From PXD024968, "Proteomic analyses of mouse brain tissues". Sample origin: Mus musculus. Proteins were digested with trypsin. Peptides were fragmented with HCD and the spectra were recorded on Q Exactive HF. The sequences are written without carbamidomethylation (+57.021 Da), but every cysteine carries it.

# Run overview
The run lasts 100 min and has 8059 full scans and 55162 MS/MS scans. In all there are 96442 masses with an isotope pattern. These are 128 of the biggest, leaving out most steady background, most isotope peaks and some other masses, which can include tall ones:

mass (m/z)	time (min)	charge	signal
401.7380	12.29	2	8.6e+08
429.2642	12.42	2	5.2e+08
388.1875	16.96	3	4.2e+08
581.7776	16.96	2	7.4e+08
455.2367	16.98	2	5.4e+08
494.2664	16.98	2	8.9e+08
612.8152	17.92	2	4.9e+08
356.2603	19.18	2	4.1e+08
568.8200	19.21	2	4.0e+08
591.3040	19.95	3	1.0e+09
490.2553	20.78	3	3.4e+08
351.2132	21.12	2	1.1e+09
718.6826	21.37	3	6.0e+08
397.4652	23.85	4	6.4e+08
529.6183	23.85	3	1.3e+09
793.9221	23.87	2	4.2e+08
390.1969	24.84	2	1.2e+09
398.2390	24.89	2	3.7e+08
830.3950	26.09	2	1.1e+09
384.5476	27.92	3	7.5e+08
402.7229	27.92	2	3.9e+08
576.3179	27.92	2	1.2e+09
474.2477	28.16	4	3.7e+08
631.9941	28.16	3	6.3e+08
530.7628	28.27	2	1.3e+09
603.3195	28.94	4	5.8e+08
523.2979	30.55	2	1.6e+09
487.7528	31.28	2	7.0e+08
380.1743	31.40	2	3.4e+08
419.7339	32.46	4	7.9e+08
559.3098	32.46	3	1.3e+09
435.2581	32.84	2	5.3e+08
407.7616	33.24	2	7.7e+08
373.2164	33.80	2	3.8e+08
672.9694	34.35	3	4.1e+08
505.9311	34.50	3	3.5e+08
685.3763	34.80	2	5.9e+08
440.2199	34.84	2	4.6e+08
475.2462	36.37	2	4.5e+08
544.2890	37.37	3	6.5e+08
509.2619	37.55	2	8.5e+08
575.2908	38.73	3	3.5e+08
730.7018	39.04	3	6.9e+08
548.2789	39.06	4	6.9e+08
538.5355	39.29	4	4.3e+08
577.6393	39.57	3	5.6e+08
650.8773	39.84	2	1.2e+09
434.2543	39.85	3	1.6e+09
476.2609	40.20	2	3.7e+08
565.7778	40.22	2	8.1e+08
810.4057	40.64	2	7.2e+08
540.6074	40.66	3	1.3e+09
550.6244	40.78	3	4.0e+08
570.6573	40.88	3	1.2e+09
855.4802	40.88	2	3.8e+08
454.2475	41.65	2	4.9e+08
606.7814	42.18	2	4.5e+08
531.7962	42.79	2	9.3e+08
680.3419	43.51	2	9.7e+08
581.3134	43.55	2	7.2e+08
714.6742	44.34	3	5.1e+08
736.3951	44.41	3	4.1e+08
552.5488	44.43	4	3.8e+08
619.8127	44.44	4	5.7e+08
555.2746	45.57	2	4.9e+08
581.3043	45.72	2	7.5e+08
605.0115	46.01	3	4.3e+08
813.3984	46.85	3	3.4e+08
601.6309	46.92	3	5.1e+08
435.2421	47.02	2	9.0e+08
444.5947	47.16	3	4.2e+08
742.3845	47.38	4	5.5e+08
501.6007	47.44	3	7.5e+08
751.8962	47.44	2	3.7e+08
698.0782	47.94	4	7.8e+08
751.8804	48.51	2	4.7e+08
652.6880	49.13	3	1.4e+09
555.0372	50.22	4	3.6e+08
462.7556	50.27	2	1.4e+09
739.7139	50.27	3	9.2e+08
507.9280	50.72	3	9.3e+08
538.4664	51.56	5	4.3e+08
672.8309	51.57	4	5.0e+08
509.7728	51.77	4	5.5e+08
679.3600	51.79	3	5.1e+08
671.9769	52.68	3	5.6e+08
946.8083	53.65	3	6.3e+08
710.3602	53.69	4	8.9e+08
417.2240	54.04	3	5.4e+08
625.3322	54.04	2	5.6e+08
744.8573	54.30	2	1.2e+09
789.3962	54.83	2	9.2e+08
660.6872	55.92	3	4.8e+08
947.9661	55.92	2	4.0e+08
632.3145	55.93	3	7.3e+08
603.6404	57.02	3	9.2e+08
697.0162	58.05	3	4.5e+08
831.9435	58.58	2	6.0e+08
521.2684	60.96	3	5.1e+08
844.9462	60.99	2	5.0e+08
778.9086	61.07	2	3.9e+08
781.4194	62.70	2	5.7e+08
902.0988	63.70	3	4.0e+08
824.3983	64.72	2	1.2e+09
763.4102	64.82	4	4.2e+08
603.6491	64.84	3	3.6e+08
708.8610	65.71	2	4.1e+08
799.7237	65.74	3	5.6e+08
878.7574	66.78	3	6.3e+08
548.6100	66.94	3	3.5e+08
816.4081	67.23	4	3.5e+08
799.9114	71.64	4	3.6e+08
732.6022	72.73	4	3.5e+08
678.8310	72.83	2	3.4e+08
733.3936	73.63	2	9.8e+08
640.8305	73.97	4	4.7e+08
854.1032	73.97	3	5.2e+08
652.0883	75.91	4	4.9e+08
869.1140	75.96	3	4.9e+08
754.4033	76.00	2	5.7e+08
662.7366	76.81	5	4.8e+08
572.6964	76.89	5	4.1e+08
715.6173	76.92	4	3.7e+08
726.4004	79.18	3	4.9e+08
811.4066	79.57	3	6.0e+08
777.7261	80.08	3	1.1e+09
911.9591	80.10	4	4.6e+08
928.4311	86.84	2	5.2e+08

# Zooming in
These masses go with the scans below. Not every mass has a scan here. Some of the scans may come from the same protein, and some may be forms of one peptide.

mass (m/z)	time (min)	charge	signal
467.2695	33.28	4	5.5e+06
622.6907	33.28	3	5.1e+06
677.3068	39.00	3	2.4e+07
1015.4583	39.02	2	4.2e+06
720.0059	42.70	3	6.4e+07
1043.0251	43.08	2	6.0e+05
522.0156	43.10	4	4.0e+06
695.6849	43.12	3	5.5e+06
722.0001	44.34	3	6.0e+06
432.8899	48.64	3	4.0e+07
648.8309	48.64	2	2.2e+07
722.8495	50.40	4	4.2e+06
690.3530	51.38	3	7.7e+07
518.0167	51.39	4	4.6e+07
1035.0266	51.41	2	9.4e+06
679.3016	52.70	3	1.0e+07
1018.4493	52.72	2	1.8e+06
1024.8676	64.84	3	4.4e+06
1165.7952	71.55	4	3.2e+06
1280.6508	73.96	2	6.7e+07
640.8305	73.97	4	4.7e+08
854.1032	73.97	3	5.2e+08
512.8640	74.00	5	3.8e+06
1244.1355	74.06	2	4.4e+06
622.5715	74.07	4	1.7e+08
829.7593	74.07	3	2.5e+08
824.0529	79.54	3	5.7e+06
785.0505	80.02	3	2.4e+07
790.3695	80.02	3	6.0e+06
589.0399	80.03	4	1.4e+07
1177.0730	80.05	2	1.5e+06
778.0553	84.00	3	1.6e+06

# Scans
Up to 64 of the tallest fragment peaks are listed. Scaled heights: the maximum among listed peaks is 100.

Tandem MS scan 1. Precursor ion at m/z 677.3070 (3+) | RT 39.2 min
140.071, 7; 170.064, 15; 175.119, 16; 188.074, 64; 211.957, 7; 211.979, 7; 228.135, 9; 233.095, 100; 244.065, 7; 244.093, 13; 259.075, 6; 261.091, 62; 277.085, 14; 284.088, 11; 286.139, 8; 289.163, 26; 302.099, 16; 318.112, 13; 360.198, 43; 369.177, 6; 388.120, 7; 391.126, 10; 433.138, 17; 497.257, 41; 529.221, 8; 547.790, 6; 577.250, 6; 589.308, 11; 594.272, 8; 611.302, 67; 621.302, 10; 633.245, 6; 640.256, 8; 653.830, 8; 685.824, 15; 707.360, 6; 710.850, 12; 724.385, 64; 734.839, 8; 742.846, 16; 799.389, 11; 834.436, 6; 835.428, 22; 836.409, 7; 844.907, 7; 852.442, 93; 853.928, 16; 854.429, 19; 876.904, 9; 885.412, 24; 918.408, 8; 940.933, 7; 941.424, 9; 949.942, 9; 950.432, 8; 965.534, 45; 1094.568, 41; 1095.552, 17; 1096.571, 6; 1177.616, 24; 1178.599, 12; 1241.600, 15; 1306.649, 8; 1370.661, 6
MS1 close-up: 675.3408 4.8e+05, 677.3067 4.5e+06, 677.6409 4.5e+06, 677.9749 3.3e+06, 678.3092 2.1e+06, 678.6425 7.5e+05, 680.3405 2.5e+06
Best hit: MEGDLNEM[Oxidation]EIQLNHANR
Posterior probability: 99%
Next best: none
Protein: Myosin-4 (Myh4, Q5SX39) (or a close relative)
Peak assignments: 175.119 (y1), 289.163 (y2), 360.198 (y3), 497.257 (y4), 611.302 (y5), 724.385 (y6), 852.442 (y7), 965.534 (y8), 1094.568 (y9), 547.790 (y9^2), 1241.600 (y10), 621.302 (y10^2), 1370.661 (y11), 685.824 (y11^2), 742.846 (y12^2), 799.389 (y13^2), 885.412 (y15^2), 949.942 (y16^2), 261.091 (b2), 318.112 (b3), 433.138 (b4), 594.272 (y5-NH3), 707.360 (y6-NH3), 835.428 (y7-NH3), 589.308 (y10-CH4SO^2), 1306.649 (y11-CH4SO), 653.830 (y11-CH4SO^2), 710.850 (y12-CH4SO^2), 876.904 (y15-NH3^2), 940.933 (y16-H2O^2), 941.424 (y16-NH3^2), 233.095 (a2), 228.135 (internal LN), 244.093 (internal NE), 259.075 (internal EM[Oxidation]-H2O), 277.085 (internal EM[Oxidation]), 284.088 (internal EGD-H2O), 286.139 (internal GDL), 302.099 (internal EGD), 391.126 (internal NEM[Oxidation])

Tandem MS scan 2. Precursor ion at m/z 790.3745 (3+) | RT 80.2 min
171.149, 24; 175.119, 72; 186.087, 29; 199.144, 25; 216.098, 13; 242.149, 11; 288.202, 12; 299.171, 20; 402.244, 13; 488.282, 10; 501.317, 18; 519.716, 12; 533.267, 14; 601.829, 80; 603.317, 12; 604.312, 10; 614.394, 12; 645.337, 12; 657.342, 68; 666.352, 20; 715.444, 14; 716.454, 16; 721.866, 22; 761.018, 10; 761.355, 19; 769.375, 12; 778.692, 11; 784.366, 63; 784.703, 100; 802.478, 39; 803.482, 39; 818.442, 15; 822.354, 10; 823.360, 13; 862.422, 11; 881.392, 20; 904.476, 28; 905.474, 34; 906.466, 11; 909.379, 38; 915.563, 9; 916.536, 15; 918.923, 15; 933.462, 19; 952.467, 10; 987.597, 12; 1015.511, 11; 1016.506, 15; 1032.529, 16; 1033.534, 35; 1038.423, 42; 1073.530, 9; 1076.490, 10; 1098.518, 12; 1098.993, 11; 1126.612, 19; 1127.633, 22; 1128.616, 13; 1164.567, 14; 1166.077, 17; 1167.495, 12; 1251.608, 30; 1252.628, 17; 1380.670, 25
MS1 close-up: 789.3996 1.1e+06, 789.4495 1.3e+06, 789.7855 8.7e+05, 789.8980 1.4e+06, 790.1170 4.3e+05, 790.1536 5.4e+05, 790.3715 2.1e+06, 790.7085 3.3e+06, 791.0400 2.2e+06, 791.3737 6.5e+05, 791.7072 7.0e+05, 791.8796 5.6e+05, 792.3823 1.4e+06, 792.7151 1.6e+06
Best hit: ANLMQAEIEELRASLEQTER with a calcium ion in place of two protons (+37.947 Da) (unlocalised)
Posterior probability: 40%
Next best: none
Protein: Myosin-4 (Myh4, Q5SX39), if the peptide is right
Peak assignments: 175.119 (y1), 533.267 (y4), 862.422 (y7), 933.462 (y8), 601.829 (y10^2), 666.352 (y11^2), 186.087 (b2), 299.171 (b3), 909.379 (b8), 1038.423 (b9), 918.923 (b16^2), 657.342 (y11-H2O^2), 721.866 (y12-H2O^2), 784.366 (precursor-H2O^3), 784.703 (precursor-NH3^3)

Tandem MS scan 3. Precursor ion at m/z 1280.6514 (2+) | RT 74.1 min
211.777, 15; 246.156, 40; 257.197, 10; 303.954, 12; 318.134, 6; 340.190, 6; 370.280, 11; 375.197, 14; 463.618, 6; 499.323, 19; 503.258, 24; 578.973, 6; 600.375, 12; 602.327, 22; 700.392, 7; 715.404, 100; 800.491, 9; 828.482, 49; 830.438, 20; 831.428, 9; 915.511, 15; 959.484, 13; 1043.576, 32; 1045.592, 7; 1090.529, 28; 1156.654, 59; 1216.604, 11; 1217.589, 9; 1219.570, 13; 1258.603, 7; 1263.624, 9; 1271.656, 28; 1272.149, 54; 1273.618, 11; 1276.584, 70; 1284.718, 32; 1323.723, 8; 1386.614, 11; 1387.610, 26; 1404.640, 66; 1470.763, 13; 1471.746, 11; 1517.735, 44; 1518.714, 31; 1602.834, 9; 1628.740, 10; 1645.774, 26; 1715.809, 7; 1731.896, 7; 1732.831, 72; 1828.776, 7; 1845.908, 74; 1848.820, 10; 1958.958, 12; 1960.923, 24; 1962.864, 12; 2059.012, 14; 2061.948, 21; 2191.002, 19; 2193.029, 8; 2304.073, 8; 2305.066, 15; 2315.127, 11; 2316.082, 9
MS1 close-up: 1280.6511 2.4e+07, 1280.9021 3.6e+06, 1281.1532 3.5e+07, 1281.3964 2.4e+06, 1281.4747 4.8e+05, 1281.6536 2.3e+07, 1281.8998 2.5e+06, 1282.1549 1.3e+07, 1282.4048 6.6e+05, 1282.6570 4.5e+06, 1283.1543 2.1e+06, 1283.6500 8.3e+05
Best hit: KKLETDISQIQGEMEDIVQEAR
Posterior probability: 99%
Next best: none
Protein: Myosin-4 (Myh4, Q5SX39) (or a close relative)
Peak assignments: 246.156 (y2), 375.197 (y3), 503.258 (y4), 602.327 (y5), 830.438 (y7), 959.484 (y8), 1090.529 (y9), 1219.570 (y10), 1276.584 (y11), 1404.640 (y12), 1517.735 (y13), 1645.774 (y14), 1732.831 (y15), 1960.923 (y17), 2061.948 (y18), 2191.002 (y19), 2304.073 (y20), 1216.604 (y21^2), 257.197 (b2), 370.280 (b3), 499.323 (b4), 600.375 (b5), 715.404 (b6), 828.482 (b7), 915.511 (b8), 1043.576 (b9), 1156.654 (b10), 1284.718 (b11), 1470.763 (b13), 1845.908 (b16), 1958.958 (b17), 2315.127 (b20), 1386.614 (y12-H2O), 1387.610 (y12-NH3), 1628.740 (y14-NH3), 1715.809 (y15-NH3), 1323.723 (b12-H2O), 800.491 (a7), 1271.656 (precursor-H2O^2), 1272.149 (precursor-NH3^2), 2305.066 (y20+i)

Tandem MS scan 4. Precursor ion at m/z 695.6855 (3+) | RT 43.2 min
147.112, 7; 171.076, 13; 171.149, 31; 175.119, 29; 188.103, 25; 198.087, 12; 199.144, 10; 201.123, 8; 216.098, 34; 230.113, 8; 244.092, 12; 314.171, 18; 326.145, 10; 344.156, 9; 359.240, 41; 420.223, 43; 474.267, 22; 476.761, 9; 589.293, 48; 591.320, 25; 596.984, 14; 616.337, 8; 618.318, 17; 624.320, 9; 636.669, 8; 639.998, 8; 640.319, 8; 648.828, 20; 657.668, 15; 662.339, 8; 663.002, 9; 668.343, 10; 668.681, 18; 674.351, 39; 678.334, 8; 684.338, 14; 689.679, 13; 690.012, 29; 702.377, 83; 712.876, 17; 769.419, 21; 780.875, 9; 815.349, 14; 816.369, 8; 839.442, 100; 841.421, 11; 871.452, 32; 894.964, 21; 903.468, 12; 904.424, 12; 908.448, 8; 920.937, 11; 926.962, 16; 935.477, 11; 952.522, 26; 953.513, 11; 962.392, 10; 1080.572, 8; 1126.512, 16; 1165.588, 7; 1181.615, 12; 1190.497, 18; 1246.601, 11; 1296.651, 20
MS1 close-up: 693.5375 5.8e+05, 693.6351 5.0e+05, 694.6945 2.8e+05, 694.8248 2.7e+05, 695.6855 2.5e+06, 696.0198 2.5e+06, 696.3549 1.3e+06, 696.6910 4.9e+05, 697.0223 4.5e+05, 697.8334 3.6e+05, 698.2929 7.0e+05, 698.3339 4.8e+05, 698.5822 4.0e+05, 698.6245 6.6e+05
Best hit: NTQGM[Oxidation]LKDTQLHLDDALR
Posterior probability: 99%
Next best: none
Protein: Myosin-4 (Myh4, Q5SX39)
Peak assignments: 175.119 (y1), 359.240 (y3), 474.267 (y4), 589.293 (y5), 702.377 (y6), 839.442 (y7), 420.223 (y7^2), 952.522 (y8), 476.761 (y8^2), 1080.572 (y9), 1181.615 (y10), 591.320 (y10^2), 1296.651 (y11), 648.828 (y11^2), 712.876 (y12^2), 769.419 (y13^2), 871.452 (y15^2), 935.477 (y16^2), 657.668 (y17^3), 216.098 (b2), 344.156 (b3), 904.424 (b8), 1246.601 (b11), 640.319 (y11-NH3^2), 926.962 (y16-NH3^2), 198.087 (b2-H2O), 326.145 (b3-H2O), 188.103 (a2), 674.351 (precursor-CH4SO^3), 689.679 (precursor-H2O^3), 690.012 (precursor-NH3^3), 230.113 (internal TQ)

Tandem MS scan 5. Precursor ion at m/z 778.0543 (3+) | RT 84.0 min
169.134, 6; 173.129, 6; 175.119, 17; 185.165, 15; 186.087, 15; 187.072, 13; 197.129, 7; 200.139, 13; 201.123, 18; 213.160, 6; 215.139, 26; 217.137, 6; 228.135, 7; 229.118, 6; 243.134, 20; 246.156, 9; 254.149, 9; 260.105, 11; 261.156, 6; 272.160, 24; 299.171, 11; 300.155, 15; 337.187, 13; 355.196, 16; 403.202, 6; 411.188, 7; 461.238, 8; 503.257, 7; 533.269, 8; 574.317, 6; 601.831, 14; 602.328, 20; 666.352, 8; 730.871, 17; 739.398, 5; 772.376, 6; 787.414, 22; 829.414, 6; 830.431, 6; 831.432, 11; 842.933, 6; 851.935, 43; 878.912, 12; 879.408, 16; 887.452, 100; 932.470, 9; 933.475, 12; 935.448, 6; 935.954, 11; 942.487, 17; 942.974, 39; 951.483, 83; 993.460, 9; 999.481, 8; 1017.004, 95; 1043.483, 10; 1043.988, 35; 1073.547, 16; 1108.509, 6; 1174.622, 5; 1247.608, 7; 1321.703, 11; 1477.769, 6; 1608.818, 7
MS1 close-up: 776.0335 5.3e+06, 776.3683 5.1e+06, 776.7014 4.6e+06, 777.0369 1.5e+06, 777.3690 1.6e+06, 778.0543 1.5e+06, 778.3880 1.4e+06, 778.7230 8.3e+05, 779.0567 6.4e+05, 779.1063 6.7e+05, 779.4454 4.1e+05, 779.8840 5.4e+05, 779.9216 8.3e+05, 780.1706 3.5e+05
Best hit: AN[Deamidated]LMQAEIEELRASLEQTER
Posterior probability: 90%
Next best: none
Protein: Myosin-4 (Myh4, Q5SX39)
Peak assignments: 175.119 (y1), 533.269 (y4), 601.831 (y10^2), 666.352 (y11^2), 730.871 (y12^2), 787.414 (y13^2), 851.935 (y14^2), 887.452 (y15^2), 951.483 (y16^2), 1017.004 (y17^2), 1073.547 (y18^2), 187.072 (b2), 300.155 (b3), 842.933 (y14-H2O^2), 942.974 (y16-NH3^2), 272.160 (a3), 772.376 (precursor-NH3^3), 173.129 (internal SL-CO), 201.123 (internal SL), 215.139 (internal EI-CO), 229.118 (internal N[Deamidated]L), 243.134 (internal EI), 260.105 (internal MQ), 602.328 (y10^2+i)

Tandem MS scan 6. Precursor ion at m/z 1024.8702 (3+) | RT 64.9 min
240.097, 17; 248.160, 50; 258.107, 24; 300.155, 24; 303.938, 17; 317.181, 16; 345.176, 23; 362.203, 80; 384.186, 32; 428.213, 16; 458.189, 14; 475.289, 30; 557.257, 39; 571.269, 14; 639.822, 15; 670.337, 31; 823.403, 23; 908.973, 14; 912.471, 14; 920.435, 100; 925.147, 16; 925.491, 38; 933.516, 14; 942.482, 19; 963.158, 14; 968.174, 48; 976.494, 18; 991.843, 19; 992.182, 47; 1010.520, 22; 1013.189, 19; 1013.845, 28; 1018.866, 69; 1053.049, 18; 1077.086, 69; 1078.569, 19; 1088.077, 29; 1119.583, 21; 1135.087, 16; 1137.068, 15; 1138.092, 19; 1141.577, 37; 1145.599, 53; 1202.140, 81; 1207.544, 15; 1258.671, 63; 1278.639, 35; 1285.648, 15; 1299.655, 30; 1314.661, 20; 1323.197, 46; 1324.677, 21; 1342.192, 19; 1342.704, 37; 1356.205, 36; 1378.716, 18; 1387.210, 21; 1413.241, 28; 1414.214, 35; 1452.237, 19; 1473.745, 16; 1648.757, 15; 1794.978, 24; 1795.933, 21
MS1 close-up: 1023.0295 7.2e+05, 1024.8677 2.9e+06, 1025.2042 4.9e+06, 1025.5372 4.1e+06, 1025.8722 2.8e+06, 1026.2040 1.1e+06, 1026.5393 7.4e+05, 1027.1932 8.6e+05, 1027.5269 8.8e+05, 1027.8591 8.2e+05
Best hit: unidentified

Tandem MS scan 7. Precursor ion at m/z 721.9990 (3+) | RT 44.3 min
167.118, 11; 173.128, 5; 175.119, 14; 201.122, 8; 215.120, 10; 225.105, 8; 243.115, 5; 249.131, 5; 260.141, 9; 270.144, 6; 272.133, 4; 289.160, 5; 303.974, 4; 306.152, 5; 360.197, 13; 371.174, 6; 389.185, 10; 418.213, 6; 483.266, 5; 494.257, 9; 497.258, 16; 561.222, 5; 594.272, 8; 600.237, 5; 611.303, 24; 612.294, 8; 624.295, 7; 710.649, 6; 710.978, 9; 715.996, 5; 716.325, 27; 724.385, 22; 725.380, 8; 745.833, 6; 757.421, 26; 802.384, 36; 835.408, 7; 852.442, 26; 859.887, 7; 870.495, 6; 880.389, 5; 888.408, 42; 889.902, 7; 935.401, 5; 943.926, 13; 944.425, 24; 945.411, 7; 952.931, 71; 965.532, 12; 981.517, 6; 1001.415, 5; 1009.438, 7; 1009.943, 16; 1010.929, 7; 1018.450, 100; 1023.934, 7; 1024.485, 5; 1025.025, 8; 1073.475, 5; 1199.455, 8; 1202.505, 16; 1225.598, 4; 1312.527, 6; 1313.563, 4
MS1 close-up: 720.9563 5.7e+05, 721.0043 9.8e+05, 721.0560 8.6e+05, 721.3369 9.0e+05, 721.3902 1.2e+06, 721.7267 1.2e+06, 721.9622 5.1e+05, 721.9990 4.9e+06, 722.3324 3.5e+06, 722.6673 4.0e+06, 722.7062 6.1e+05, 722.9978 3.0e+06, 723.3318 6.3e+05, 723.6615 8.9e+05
Against scan 1, the neutral mass is about 134.08 Da heavier. Shared peaks include that scan's y1, y2, y3, y4, y5, y6, y7 and y8.
Best hit: KMEGDLNEMEIQLNHANR with a sodium ion in place of a proton (+21.982 Da) (unlocalised)
Posterior probability: 90%
Next best: none
Protein: Myosin-4 (Myh4, Q5SX39) (or a close relative)
Peak assignments: 175.119 (y1), 289.160 (y2), 360.197 (y3), 497.258 (y4), 249.131 (y4^2), 611.303 (y5), 306.152 (y5^2), 724.385 (y6), 852.442 (y7), 965.532 (y8), 483.266 (y8^2), 1225.598 (y10), 745.833 (y12^2), 802.384 (y13^2), 859.887 (y14^2), 888.408 (y15^2), 952.931 (y16^2), 1018.450 (y17^2), 260.141 (b2), 389.185 (b3), 1199.455 (b10), 600.237 (b10^2), 1312.527 (b11), 272.133 (y2-NH3), 594.272 (y5-NH3), 835.408 (y7-NH3), 418.213 (y7-NH3^2), 943.926 (y16-H2O^2), 944.425 (y16-NH3^2), 1009.438 (y17-H2O^2), 1009.943 (y17-NH3^2), 243.115 (b2-NH3), 371.174 (b3-H2O), 715.996 (precursor-H2O^3), 716.325 (precursor-NH3^3)

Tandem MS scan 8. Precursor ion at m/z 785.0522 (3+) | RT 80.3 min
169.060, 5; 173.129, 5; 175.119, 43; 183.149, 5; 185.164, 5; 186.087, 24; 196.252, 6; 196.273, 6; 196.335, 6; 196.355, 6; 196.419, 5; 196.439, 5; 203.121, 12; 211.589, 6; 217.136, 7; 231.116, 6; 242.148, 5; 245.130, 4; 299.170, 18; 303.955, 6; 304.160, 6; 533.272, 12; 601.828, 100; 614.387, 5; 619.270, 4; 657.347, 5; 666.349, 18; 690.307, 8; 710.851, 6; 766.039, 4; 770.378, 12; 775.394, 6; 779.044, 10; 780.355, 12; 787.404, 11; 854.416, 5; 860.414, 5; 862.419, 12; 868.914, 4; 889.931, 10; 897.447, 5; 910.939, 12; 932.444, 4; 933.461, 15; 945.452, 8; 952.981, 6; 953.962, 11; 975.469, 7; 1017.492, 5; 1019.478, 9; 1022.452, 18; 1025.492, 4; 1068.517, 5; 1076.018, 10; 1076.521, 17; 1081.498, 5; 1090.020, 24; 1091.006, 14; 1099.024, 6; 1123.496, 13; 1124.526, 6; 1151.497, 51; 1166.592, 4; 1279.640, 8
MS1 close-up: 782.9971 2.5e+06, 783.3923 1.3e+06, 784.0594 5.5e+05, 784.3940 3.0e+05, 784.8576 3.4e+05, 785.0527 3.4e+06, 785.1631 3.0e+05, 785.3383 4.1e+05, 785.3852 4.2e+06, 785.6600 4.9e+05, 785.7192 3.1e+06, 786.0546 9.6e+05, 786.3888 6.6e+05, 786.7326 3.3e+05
Relative to scan 5, this peptide measures about 20.99 Da heavier. The peaks in common include scan 5's y1, y4, y10^2, y11^2 and y13^2.
Best hit: ANLMQAEIEELRASLEQTER with a sodium ion in place of a proton (+21.982 Da) (unlocalised)
Posterior probability: 90%
Next best: none
Protein: Myosin-4 (Myh4, Q5SX39)
Peak assignments: 175.119 (y1), 304.160 (y2), 533.272 (y4), 775.394 (y6), 862.419 (y7), 933.461 (y8), 601.828 (y10^2), 666.349 (y11^2), 787.404 (y13^2), 186.087 (b2), 299.170 (b3), 1022.452 (b9), 1151.497 (b10), 710.851 (b12^2), 910.939 (b16^2), 1025.492 (b18^2), 1090.020 (b19^2), 657.347 (y11-H2O^2), 854.416 (y14-NH3^2), 889.931 (y15-NH3^2), 953.962 (y16-NH3^2), 1019.478 (y17-NH3^2), 1076.018 (y18-NH3^2), 169.060 (b2-NH3), 1081.498 (b19-NH3^2), 1123.496 (a10), 779.044 (precursor-H2O^3), 217.136 (internal LM-CO), 245.130 (internal LM), 1076.521 (y18-NH3^2+i)

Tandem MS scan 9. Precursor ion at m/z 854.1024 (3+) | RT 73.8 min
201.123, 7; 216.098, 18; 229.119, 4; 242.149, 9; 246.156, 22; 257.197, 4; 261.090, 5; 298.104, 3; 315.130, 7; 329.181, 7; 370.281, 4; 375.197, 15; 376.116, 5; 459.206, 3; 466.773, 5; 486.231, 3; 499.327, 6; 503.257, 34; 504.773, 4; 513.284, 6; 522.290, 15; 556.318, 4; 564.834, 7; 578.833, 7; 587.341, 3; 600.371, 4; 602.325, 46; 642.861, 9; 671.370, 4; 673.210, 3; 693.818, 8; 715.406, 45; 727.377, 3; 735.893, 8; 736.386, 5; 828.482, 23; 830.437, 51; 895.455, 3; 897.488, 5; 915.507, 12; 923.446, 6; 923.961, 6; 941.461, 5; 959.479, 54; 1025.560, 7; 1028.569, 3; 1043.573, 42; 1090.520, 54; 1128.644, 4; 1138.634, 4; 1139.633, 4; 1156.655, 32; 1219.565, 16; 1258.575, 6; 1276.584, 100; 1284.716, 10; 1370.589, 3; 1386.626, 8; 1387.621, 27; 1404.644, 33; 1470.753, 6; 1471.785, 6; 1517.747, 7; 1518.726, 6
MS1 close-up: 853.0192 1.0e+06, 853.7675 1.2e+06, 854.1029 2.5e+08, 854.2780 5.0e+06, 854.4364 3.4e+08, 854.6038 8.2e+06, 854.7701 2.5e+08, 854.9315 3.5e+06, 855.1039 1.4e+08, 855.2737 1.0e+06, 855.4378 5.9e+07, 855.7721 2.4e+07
The same neutral mass as scan 3, in a different charge state and at about the same time. The peaks in common include scan 3's y4, y5, y7, y8, y9, y10, y11 and y12.
Best hit: KKLETDISQIQGEMEDIVQEAR
Posterior probability: 99%
Next best: none
Protein: Myosin-4 (Myh4, Q5SX39) (or a close relative)
Peak assignments: 246.156 (y2), 375.197 (y3), 503.257 (y4), 602.325 (y5), 830.437 (y7), 959.479 (y8), 1090.520 (y9), 1219.565 (y10), 1276.584 (y11), 1404.644 (y12), 257.197 (b2), 370.281 (b3), 499.327 (b4), 600.371 (b5), 828.482 (b7), 915.507 (b8), 1043.573 (b9), 522.290 (b9^2), 1156.655 (b10), 578.833 (b10^2), 1284.716 (b11), 642.861 (b11^2), 671.370 (b12^2), 735.893 (b13^2), 923.446 (b16^2), 486.231 (y4-NH3), 941.461 (y8-H2O), 1258.575 (y11-H2O), 1386.626 (y12-H2O), 1387.621 (y12-NH3), 693.818 (y12-H2O^2), 1025.560 (b9-H2O), 513.284 (b9-H2O^2), 1139.633 (b10-NH3), 727.377 (b13-NH3^2), 201.123 (internal IS), 216.098 (internal SQ), 229.119 (internal DI), 242.149 (internal QI), 261.090 (internal EM), 315.130 (internal QGE), 329.181 (internal ISQ), 376.116 (internal MED), 459.206 (internal LETD)

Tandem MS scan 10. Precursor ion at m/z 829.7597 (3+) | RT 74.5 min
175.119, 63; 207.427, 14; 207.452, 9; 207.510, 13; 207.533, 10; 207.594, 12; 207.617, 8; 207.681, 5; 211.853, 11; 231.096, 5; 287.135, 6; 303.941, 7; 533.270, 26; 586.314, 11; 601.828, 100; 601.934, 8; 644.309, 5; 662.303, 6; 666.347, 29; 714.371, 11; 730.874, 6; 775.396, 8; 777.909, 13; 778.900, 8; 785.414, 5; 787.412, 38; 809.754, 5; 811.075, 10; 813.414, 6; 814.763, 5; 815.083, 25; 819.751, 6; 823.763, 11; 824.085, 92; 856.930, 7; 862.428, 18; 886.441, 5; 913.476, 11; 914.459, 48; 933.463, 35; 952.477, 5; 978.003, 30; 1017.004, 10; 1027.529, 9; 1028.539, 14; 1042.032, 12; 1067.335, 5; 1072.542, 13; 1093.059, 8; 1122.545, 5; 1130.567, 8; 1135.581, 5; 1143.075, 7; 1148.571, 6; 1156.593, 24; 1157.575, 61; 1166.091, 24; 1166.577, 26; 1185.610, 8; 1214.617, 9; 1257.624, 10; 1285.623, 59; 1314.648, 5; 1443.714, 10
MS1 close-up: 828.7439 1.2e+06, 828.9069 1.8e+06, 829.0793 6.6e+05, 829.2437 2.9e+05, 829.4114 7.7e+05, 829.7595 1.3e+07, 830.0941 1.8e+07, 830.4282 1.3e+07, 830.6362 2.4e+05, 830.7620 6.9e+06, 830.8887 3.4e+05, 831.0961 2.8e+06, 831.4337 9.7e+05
Against scan 8, this peptide measures about 134.12 Da heavier. Recurring here: that scan's y1, y4, y6, y7, y8, y10^2, y11^2 and y13^2. Shifted by that mass, divided by the ion's charge: that scan's b9 to 1156.593 (b10 here), b10 to 1285.623 (b11 here), b12^2 to 777.909 (b13^2 here), b16^2 to 978.003 (b17^2 here).
Best hit: RANLMQAEIEELRASLEQTER
Posterior probability: 99%
Next best: none
Protein: Myosin-4 (Myh4, Q5SX39)
Peak assignments: 175.119 (y1), 533.270 (y4), 662.303 (y5), 775.396 (y6), 862.428 (y7), 933.463 (y8), 601.828 (y10^2), 666.347 (y11^2), 730.874 (y12^2), 787.412 (y13^2), 1017.004 (y17^2), 1130.567 (y19^2), 1166.091 (y20^2), 586.314 (b5), 714.371 (b6), 785.414 (b7), 914.459 (b8), 1027.529 (b9), 1156.593 (b10), 1285.623 (b11), 777.909 (b13^2), 813.414 (b14^2), 856.930 (b15^2), 913.476 (b16^2), 978.003 (b17^2), 1042.032 (b18^2), 287.135 (y2-NH3), 644.309 (y5-H2O), 1072.542 (y9-NH3), 1185.610 (y10-NH3), 1314.648 (y11-NH3), 1443.714 (y12-NH3), 778.900 (y13-NH3^2), 1157.575 (y20-NH3^2), 1148.571 (b20-NH3^2), 1257.624 (a11), 823.763 (precursor-H2O^3), 824.085 (precursor-NH3^3), 231.096 (internal TE)

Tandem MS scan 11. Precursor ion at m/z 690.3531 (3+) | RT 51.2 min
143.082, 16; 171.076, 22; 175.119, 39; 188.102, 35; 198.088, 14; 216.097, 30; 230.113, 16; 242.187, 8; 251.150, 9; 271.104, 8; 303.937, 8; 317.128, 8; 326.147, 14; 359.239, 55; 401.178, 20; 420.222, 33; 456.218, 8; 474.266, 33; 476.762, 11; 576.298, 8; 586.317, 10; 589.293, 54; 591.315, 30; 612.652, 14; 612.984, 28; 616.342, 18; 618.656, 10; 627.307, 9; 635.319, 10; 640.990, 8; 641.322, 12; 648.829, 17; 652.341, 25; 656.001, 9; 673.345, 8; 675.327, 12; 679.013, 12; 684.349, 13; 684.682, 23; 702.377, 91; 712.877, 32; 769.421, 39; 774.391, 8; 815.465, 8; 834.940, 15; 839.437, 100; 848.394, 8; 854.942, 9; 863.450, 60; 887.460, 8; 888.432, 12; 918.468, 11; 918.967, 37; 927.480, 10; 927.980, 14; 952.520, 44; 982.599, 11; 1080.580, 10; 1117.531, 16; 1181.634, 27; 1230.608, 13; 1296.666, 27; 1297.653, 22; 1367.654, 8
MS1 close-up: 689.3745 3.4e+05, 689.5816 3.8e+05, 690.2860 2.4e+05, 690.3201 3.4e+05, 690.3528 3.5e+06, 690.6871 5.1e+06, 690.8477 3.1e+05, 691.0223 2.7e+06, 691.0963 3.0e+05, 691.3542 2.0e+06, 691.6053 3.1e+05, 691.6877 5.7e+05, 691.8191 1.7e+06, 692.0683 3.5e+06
Compared with scan 4, this peptide measures about 16.00 Da lighter. Shared peaks include scan 4's y8^2, y9, y10, y10^2, y11, y11^2, y12^2 and y13^2. Shifted by that mass, divided by the ion's charge: that scan's b8 to 888.432, b11 to 1230.608, y15^2 to 863.450, y16^2 to 927.480, y17^3 to 652.341.
Best hit: NTQGMLKDTQLHLDDALR
Posterior probability: 99%
Next best: none
Protein: Myosin-4 (Myh4, Q5SX39)
Peak assignments: 175.119 (y1), 359.239 (y3), 474.266 (y4), 589.293 (y5), 702.377 (y6), 839.437 (y7), 420.222 (y7^2), 952.520 (y8), 476.762 (y8^2), 1080.580 (y9), 1181.634 (y10), 591.315 (y10^2), 1296.666 (y11), 648.829 (y11^2), 712.877 (y12^2), 769.421 (y13^2), 834.940 (y14^2), 863.450 (y15^2), 927.480 (y16^2), 618.656 (y16^3), 652.341 (y17^3), 216.097 (b2), 401.178 (b4), 888.432 (b8), 1117.531 (b10), 1230.608 (b11), 854.942 (y15-NH3^2), 918.468 (y16-H2O^2), 918.967 (y16-NH3^2), 198.088 (b2-H2O), 326.147 (b3-H2O), 675.327 (b12-H2O^2), 188.102 (a2), 684.682 (precursor-NH3^3), 230.113 (internal TQ), 242.187 (internal LK), 251.150 (internal LH), 317.128 (internal QGM), 927.980 (y16^2+i)

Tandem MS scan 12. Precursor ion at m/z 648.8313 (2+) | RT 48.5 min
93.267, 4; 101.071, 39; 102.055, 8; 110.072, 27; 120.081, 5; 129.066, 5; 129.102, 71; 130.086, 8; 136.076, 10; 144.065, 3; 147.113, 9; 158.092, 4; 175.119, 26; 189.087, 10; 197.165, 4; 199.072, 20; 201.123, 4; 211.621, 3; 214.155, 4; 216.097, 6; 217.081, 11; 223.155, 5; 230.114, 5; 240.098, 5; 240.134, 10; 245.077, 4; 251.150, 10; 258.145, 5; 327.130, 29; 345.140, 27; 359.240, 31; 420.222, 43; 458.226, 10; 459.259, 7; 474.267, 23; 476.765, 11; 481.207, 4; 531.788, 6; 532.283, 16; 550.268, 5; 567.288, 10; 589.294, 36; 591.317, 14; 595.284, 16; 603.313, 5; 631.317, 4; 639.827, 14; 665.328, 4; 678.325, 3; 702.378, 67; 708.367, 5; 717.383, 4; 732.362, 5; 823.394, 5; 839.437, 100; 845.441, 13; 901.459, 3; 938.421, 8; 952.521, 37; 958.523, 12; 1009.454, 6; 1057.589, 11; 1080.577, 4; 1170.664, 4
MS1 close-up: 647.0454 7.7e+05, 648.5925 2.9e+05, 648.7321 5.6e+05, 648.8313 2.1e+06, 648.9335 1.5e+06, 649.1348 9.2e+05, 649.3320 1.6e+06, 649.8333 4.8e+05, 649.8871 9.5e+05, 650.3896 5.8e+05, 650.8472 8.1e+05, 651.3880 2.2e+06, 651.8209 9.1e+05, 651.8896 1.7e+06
Compared with scan 11, this peptide measures about 772.39 Da lighter. The peaks in common include that scan's y5, y6, y7, y7^2, y8, y8^2, y9 and y10^2. Moved by the same mass: scan 11's b10 to 345.140 (b3 here), b11 to 458.226 (b4 here).
Best hit: DTQLHLDDALR
Posterior probability: 99%
Next best: none
Protein: Myosin-4 (Myh4, Q5SX39) (or a close relative)
Peak assignments: 175.119 (y1), 359.240 (y3), 474.267 (y4), 589.294 (y5), 702.378 (y6), 839.437 (y7), 420.222 (y7^2), 952.521 (y8), 476.765 (y8^2), 1080.577 (y9), 591.317 (y10^2), 217.081 (b2), 345.140 (b3), 458.226 (b4), 595.284 (b5), 708.367 (b6), 823.394 (b7), 938.421 (b8), 1009.454 (b9), 158.092 (y1-NH3), 531.788 (y9-H2O^2), 532.283 (y9-NH3^2), 199.072 (b2-H2O), 327.130 (b3-H2O), 189.087 (a2), 567.288 (a5), 639.827 (precursor-H2O^2), 223.155 (internal LH-CO), 230.114 (internal TQ), 251.150 (internal LH), 481.207 (internal HLDD), 101.071 (immonium Q), 110.072 (immonium H)

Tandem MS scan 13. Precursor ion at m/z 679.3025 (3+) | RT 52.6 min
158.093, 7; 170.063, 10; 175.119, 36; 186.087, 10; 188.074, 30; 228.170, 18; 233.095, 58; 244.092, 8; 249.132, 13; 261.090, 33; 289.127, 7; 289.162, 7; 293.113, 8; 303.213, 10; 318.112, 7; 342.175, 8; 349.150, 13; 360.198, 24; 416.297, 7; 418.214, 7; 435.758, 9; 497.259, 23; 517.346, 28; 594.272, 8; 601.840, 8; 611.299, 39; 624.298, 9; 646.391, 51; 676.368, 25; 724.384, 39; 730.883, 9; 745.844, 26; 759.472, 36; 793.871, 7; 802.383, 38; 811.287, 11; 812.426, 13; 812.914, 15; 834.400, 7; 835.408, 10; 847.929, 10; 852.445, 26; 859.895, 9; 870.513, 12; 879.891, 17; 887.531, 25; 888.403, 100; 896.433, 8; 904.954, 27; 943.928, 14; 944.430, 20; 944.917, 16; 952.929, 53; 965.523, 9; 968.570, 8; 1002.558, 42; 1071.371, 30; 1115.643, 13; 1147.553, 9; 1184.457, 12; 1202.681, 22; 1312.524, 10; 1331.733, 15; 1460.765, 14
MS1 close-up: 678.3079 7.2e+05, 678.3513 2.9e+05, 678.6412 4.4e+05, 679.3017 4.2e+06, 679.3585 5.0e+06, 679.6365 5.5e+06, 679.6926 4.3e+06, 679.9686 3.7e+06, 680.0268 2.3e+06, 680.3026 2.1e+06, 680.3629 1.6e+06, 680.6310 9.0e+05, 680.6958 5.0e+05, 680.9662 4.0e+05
Compared with scan 7, the neutral mass is about 128.09 Da lighter. The peaks in common include that scan's y6, y7, y8, y12^2, y13^2, y14^2, y15^2 and y16^2. Shifted by that mass: that scan's b3 to 261.090 (b2 here), b10 to 1071.371 (b9 here), b11 to 1184.457 (b10 here).
Best hit: MEGDLNEMEIQLNHANR with a sodium ion in place of a proton (+21.982 Da) (unlocalised)
Posterior probability: 90%
Next best: none
Protein: Myosin-4 (Myh4, Q5SX39) (or a close relative)
Peak assignments: 175.119 (y1), 289.162 (y2), 360.198 (y3), 497.259 (y4), 249.132 (y4^2), 611.299 (y5), 724.384 (y6), 852.445 (y7), 965.523 (y8), 745.844 (y12^2), 802.383 (y13^2), 859.895 (y14^2), 888.403 (y15^2), 952.929 (y16^2), 261.090 (b2), 318.112 (b3), 811.287 (b7), 1071.371 (b9), 1184.457 (b10), 1312.524 (b11), 158.093 (y1-NH3), 594.272 (y5-NH3), 835.408 (y7-NH3), 418.214 (y7-NH3^2), 793.871 (y13-NH3^2), 879.891 (y15-NH3^2), 943.928 (y16-H2O^2), 233.095 (a2), 186.087 (internal AN), 944.430 (y16-H2O^2+i)

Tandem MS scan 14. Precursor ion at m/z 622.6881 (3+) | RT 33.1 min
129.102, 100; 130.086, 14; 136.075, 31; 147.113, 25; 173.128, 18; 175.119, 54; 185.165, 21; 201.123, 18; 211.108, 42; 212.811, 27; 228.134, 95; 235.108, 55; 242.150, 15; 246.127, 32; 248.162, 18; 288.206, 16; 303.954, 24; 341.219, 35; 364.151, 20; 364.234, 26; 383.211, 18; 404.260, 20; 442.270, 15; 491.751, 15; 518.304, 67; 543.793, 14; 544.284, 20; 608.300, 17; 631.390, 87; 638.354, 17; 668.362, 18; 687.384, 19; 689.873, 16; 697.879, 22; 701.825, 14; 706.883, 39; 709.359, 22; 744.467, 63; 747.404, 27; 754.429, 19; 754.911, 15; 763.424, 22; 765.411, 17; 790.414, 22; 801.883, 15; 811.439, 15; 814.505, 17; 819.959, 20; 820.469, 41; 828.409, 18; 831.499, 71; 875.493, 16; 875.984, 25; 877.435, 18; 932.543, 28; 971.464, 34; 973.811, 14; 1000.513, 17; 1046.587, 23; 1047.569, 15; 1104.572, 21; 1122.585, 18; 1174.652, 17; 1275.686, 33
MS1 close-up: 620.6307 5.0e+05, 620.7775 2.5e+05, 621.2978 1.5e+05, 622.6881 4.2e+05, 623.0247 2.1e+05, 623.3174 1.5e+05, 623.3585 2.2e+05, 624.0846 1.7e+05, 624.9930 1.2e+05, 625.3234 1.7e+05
Best hit: VQLLHTQNTSLINT[Formyl]KK
Posterior probability: 85%
Next best: none
Protein: Myosin-4 (Myh4, Q5SX39) (or a close relative)
Peak assignments: 147.113 (y1), 744.467 (y6), 831.499 (y7), 932.543 (y8), 1046.587 (y9), 1174.652 (y10), 1275.686 (y11), 638.354 (y11^2), 706.883 (y12^2), 763.424 (y13^2), 819.959 (y14^2), 228.134 (b2), 341.219 (b3), 820.469 (b7), 1122.585 (b10), 129.102 (y1-H2O), 130.086 (y1-NH3), 697.879 (y12-H2O^2), 754.429 (y13-H2O^2), 754.911 (y13-NH3^2), 811.439 (y14-NH3^2), 875.493 (y15-NH3^2), 211.108 (b2-NH3), 1104.572 (b10-H2O), 364.234 (internal LLH)

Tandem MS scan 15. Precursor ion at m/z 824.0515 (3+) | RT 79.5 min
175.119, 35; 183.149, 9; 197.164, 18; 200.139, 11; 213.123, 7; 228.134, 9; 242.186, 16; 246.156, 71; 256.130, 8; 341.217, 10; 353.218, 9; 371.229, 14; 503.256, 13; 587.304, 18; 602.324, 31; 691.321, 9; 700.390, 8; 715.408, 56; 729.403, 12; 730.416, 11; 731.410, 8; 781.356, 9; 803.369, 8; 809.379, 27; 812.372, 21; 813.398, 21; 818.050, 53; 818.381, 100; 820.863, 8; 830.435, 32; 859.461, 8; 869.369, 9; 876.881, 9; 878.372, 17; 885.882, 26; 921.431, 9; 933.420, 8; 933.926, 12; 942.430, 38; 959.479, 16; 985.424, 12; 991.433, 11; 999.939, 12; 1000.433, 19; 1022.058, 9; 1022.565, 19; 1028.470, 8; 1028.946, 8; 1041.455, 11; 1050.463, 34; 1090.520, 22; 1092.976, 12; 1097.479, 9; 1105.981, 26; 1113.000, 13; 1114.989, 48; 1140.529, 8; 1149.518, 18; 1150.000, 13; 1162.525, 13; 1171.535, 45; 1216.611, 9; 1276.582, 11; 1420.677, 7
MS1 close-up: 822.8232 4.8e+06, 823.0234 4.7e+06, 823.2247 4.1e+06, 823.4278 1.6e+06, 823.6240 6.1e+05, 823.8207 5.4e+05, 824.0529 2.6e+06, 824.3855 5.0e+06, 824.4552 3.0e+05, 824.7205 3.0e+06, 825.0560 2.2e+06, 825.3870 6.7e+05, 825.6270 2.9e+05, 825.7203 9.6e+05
Best hit: unassigned

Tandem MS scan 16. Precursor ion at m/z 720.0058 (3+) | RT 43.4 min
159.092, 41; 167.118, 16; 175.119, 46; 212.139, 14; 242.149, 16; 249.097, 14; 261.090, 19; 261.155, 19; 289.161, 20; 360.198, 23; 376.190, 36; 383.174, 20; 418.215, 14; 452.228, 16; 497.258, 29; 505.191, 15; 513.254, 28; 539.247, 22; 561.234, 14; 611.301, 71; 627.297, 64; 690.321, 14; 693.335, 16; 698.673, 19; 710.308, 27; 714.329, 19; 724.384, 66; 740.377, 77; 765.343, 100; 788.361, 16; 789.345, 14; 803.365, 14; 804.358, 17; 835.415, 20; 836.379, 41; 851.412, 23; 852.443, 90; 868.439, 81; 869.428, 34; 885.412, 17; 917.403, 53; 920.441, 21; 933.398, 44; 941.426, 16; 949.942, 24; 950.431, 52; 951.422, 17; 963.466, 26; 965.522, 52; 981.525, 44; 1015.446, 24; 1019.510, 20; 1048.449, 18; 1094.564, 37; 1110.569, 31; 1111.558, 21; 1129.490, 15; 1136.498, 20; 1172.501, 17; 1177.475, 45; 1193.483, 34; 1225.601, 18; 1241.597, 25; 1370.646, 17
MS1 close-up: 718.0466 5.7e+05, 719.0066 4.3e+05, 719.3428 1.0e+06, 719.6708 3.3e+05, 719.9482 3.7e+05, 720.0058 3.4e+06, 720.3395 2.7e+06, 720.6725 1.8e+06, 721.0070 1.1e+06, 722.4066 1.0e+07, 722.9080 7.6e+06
Best hit: KMEGDLNEMEIQLNHSNR
Posterior probability: 60%
Next best: KMEGDLNEM[Oxidation]EIQLNHANR, probability 25%
Protein: Myosin-1 (Myh1, Q5SX40) (or a close relative), if the peptide is right
Peak assignments under the best match: 175.119 (y1), 289.161 (y2), 376.190 (y3), 513.254 (y4), 627.297 (y5), 740.377 (y6), 868.439 (y7), 981.525 (y8), 1110.569 (y9), 1241.597 (y10), 1370.646 (y11), 885.412 (y15^2), 949.942 (y16^2), 1015.446 (y17^2), 561.234 (b5), 788.361 (b7), 917.403 (b8), 1048.449 (b9), 1177.475 (b10), 851.412 (y7-NH3), 941.426 (y16-NH3^2), 714.329 (precursor-NH3^3), 452.228 (internal LNHS)

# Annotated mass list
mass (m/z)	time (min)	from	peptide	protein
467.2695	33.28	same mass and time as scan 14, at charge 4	VQLLHTQNTSLINT[Formyl]KK	Myh4 (or a close relative)
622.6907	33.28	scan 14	VQLLHTQNTSLINT[Formyl]KK	Myh4 (or a close relative)
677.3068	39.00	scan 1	MEGDLNEM[Oxidation]EIQLNHANR	Myh4 (or a close relative)
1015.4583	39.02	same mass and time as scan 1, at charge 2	MEGDLNEM[Oxidation]EIQLNHANR	Myh4 (or a close relative)
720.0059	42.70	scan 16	KMEGDLNEMEIQLNHSNR (uncertain)	Myh1 (or a close relative), if the peptide is right
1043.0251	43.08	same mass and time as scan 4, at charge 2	NTQGM[Oxidation]LKDTQLHLDDALR	Myh4
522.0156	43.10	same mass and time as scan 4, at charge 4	NTQGM[Oxidation]LKDTQLHLDDALR	Myh4
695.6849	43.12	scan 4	NTQGM[Oxidation]LKDTQLHLDDALR	Myh4
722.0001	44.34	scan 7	KMEGDLNEMEIQLNHANR + a sodium ion in place of a proton (+21.982 Da) (site open)	Myh4 (or a close relative)
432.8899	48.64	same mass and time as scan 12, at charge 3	DTQLHLDDALR	Myh4 (or a close relative)
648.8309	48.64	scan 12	DTQLHLDDALR	Myh4 (or a close relative)
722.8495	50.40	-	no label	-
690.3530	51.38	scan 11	NTQGMLKDTQLHLDDALR	Myh4
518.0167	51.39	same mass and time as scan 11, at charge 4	NTQGMLKDTQLHLDDALR	Myh4
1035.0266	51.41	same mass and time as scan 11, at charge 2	NTQGMLKDTQLHLDDALR	Myh4
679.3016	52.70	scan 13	MEGDLNEMEIQLNHANR with a sodium ion in place of a proton (+21.982 Da) (unlocalised)	Myh4 (or a close relative)
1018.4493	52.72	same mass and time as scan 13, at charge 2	MEGDLNEMEIQLNHANR with a sodium ion in place of a proton (+21.982 Da); the site is not settled	Myh4 (or a close relative)
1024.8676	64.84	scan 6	no label	-
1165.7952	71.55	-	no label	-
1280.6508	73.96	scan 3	KKLETDISQIQGEMEDIVQEAR	Myh4 (or a close relative)
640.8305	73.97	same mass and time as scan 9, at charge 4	KKLETDISQIQGEMEDIVQEAR	Myh4 (or a close relative)
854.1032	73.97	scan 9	KKLETDISQIQGEMEDIVQEAR	Myh4 (or a close relative)
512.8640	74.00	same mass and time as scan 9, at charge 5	KKLETDISQIQGEMEDIVQEAR	Myh4 (or a close relative)
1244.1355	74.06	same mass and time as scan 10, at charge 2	RANLMQAEIEELRASLEQTER	Myh4
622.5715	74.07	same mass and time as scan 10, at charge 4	RANLMQAEIEELRASLEQTER	Myh4
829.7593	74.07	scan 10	RANLMQAEIEELRASLEQTER	Myh4
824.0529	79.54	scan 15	no label	-
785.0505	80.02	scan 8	ANLMQAEIEELRASLEQTER + a sodium ion in place of a proton (+21.982 Da) (site open)	Myh4
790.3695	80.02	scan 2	ANLMQAEIEELRASLEQTER, carrying a calcium ion in place of two protons (+37.947 Da) at an undetermined site (only a guess)	Myh4, if the peptide is right
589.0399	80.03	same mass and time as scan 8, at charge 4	ANLMQAEIEELRASLEQTER plus a sodium ion in place of a proton (+21.982 Da), site not determined	Myh4
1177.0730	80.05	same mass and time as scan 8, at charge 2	ANLMQAEIEELRASLEQTER with a sodium ion in place of a proton (+21.982 Da); the site is not settled	Myh4
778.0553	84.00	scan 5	AN[Deamidated]LMQAEIEELRASLEQTER	Myh4

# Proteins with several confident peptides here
- Scans 1, 3, 4, 5, 7, 8, 9, 10, 11, 12, 13 and 14: 8 peptides of Myosin-4 (Myh4, Q5SX39). These scans cover residues 1621-1638, 1649-1666, 1681-1701 and 1717-1753 of its 1939 residues. 5 of the peptides could also come from a close relative. Scan 2 may belong here too.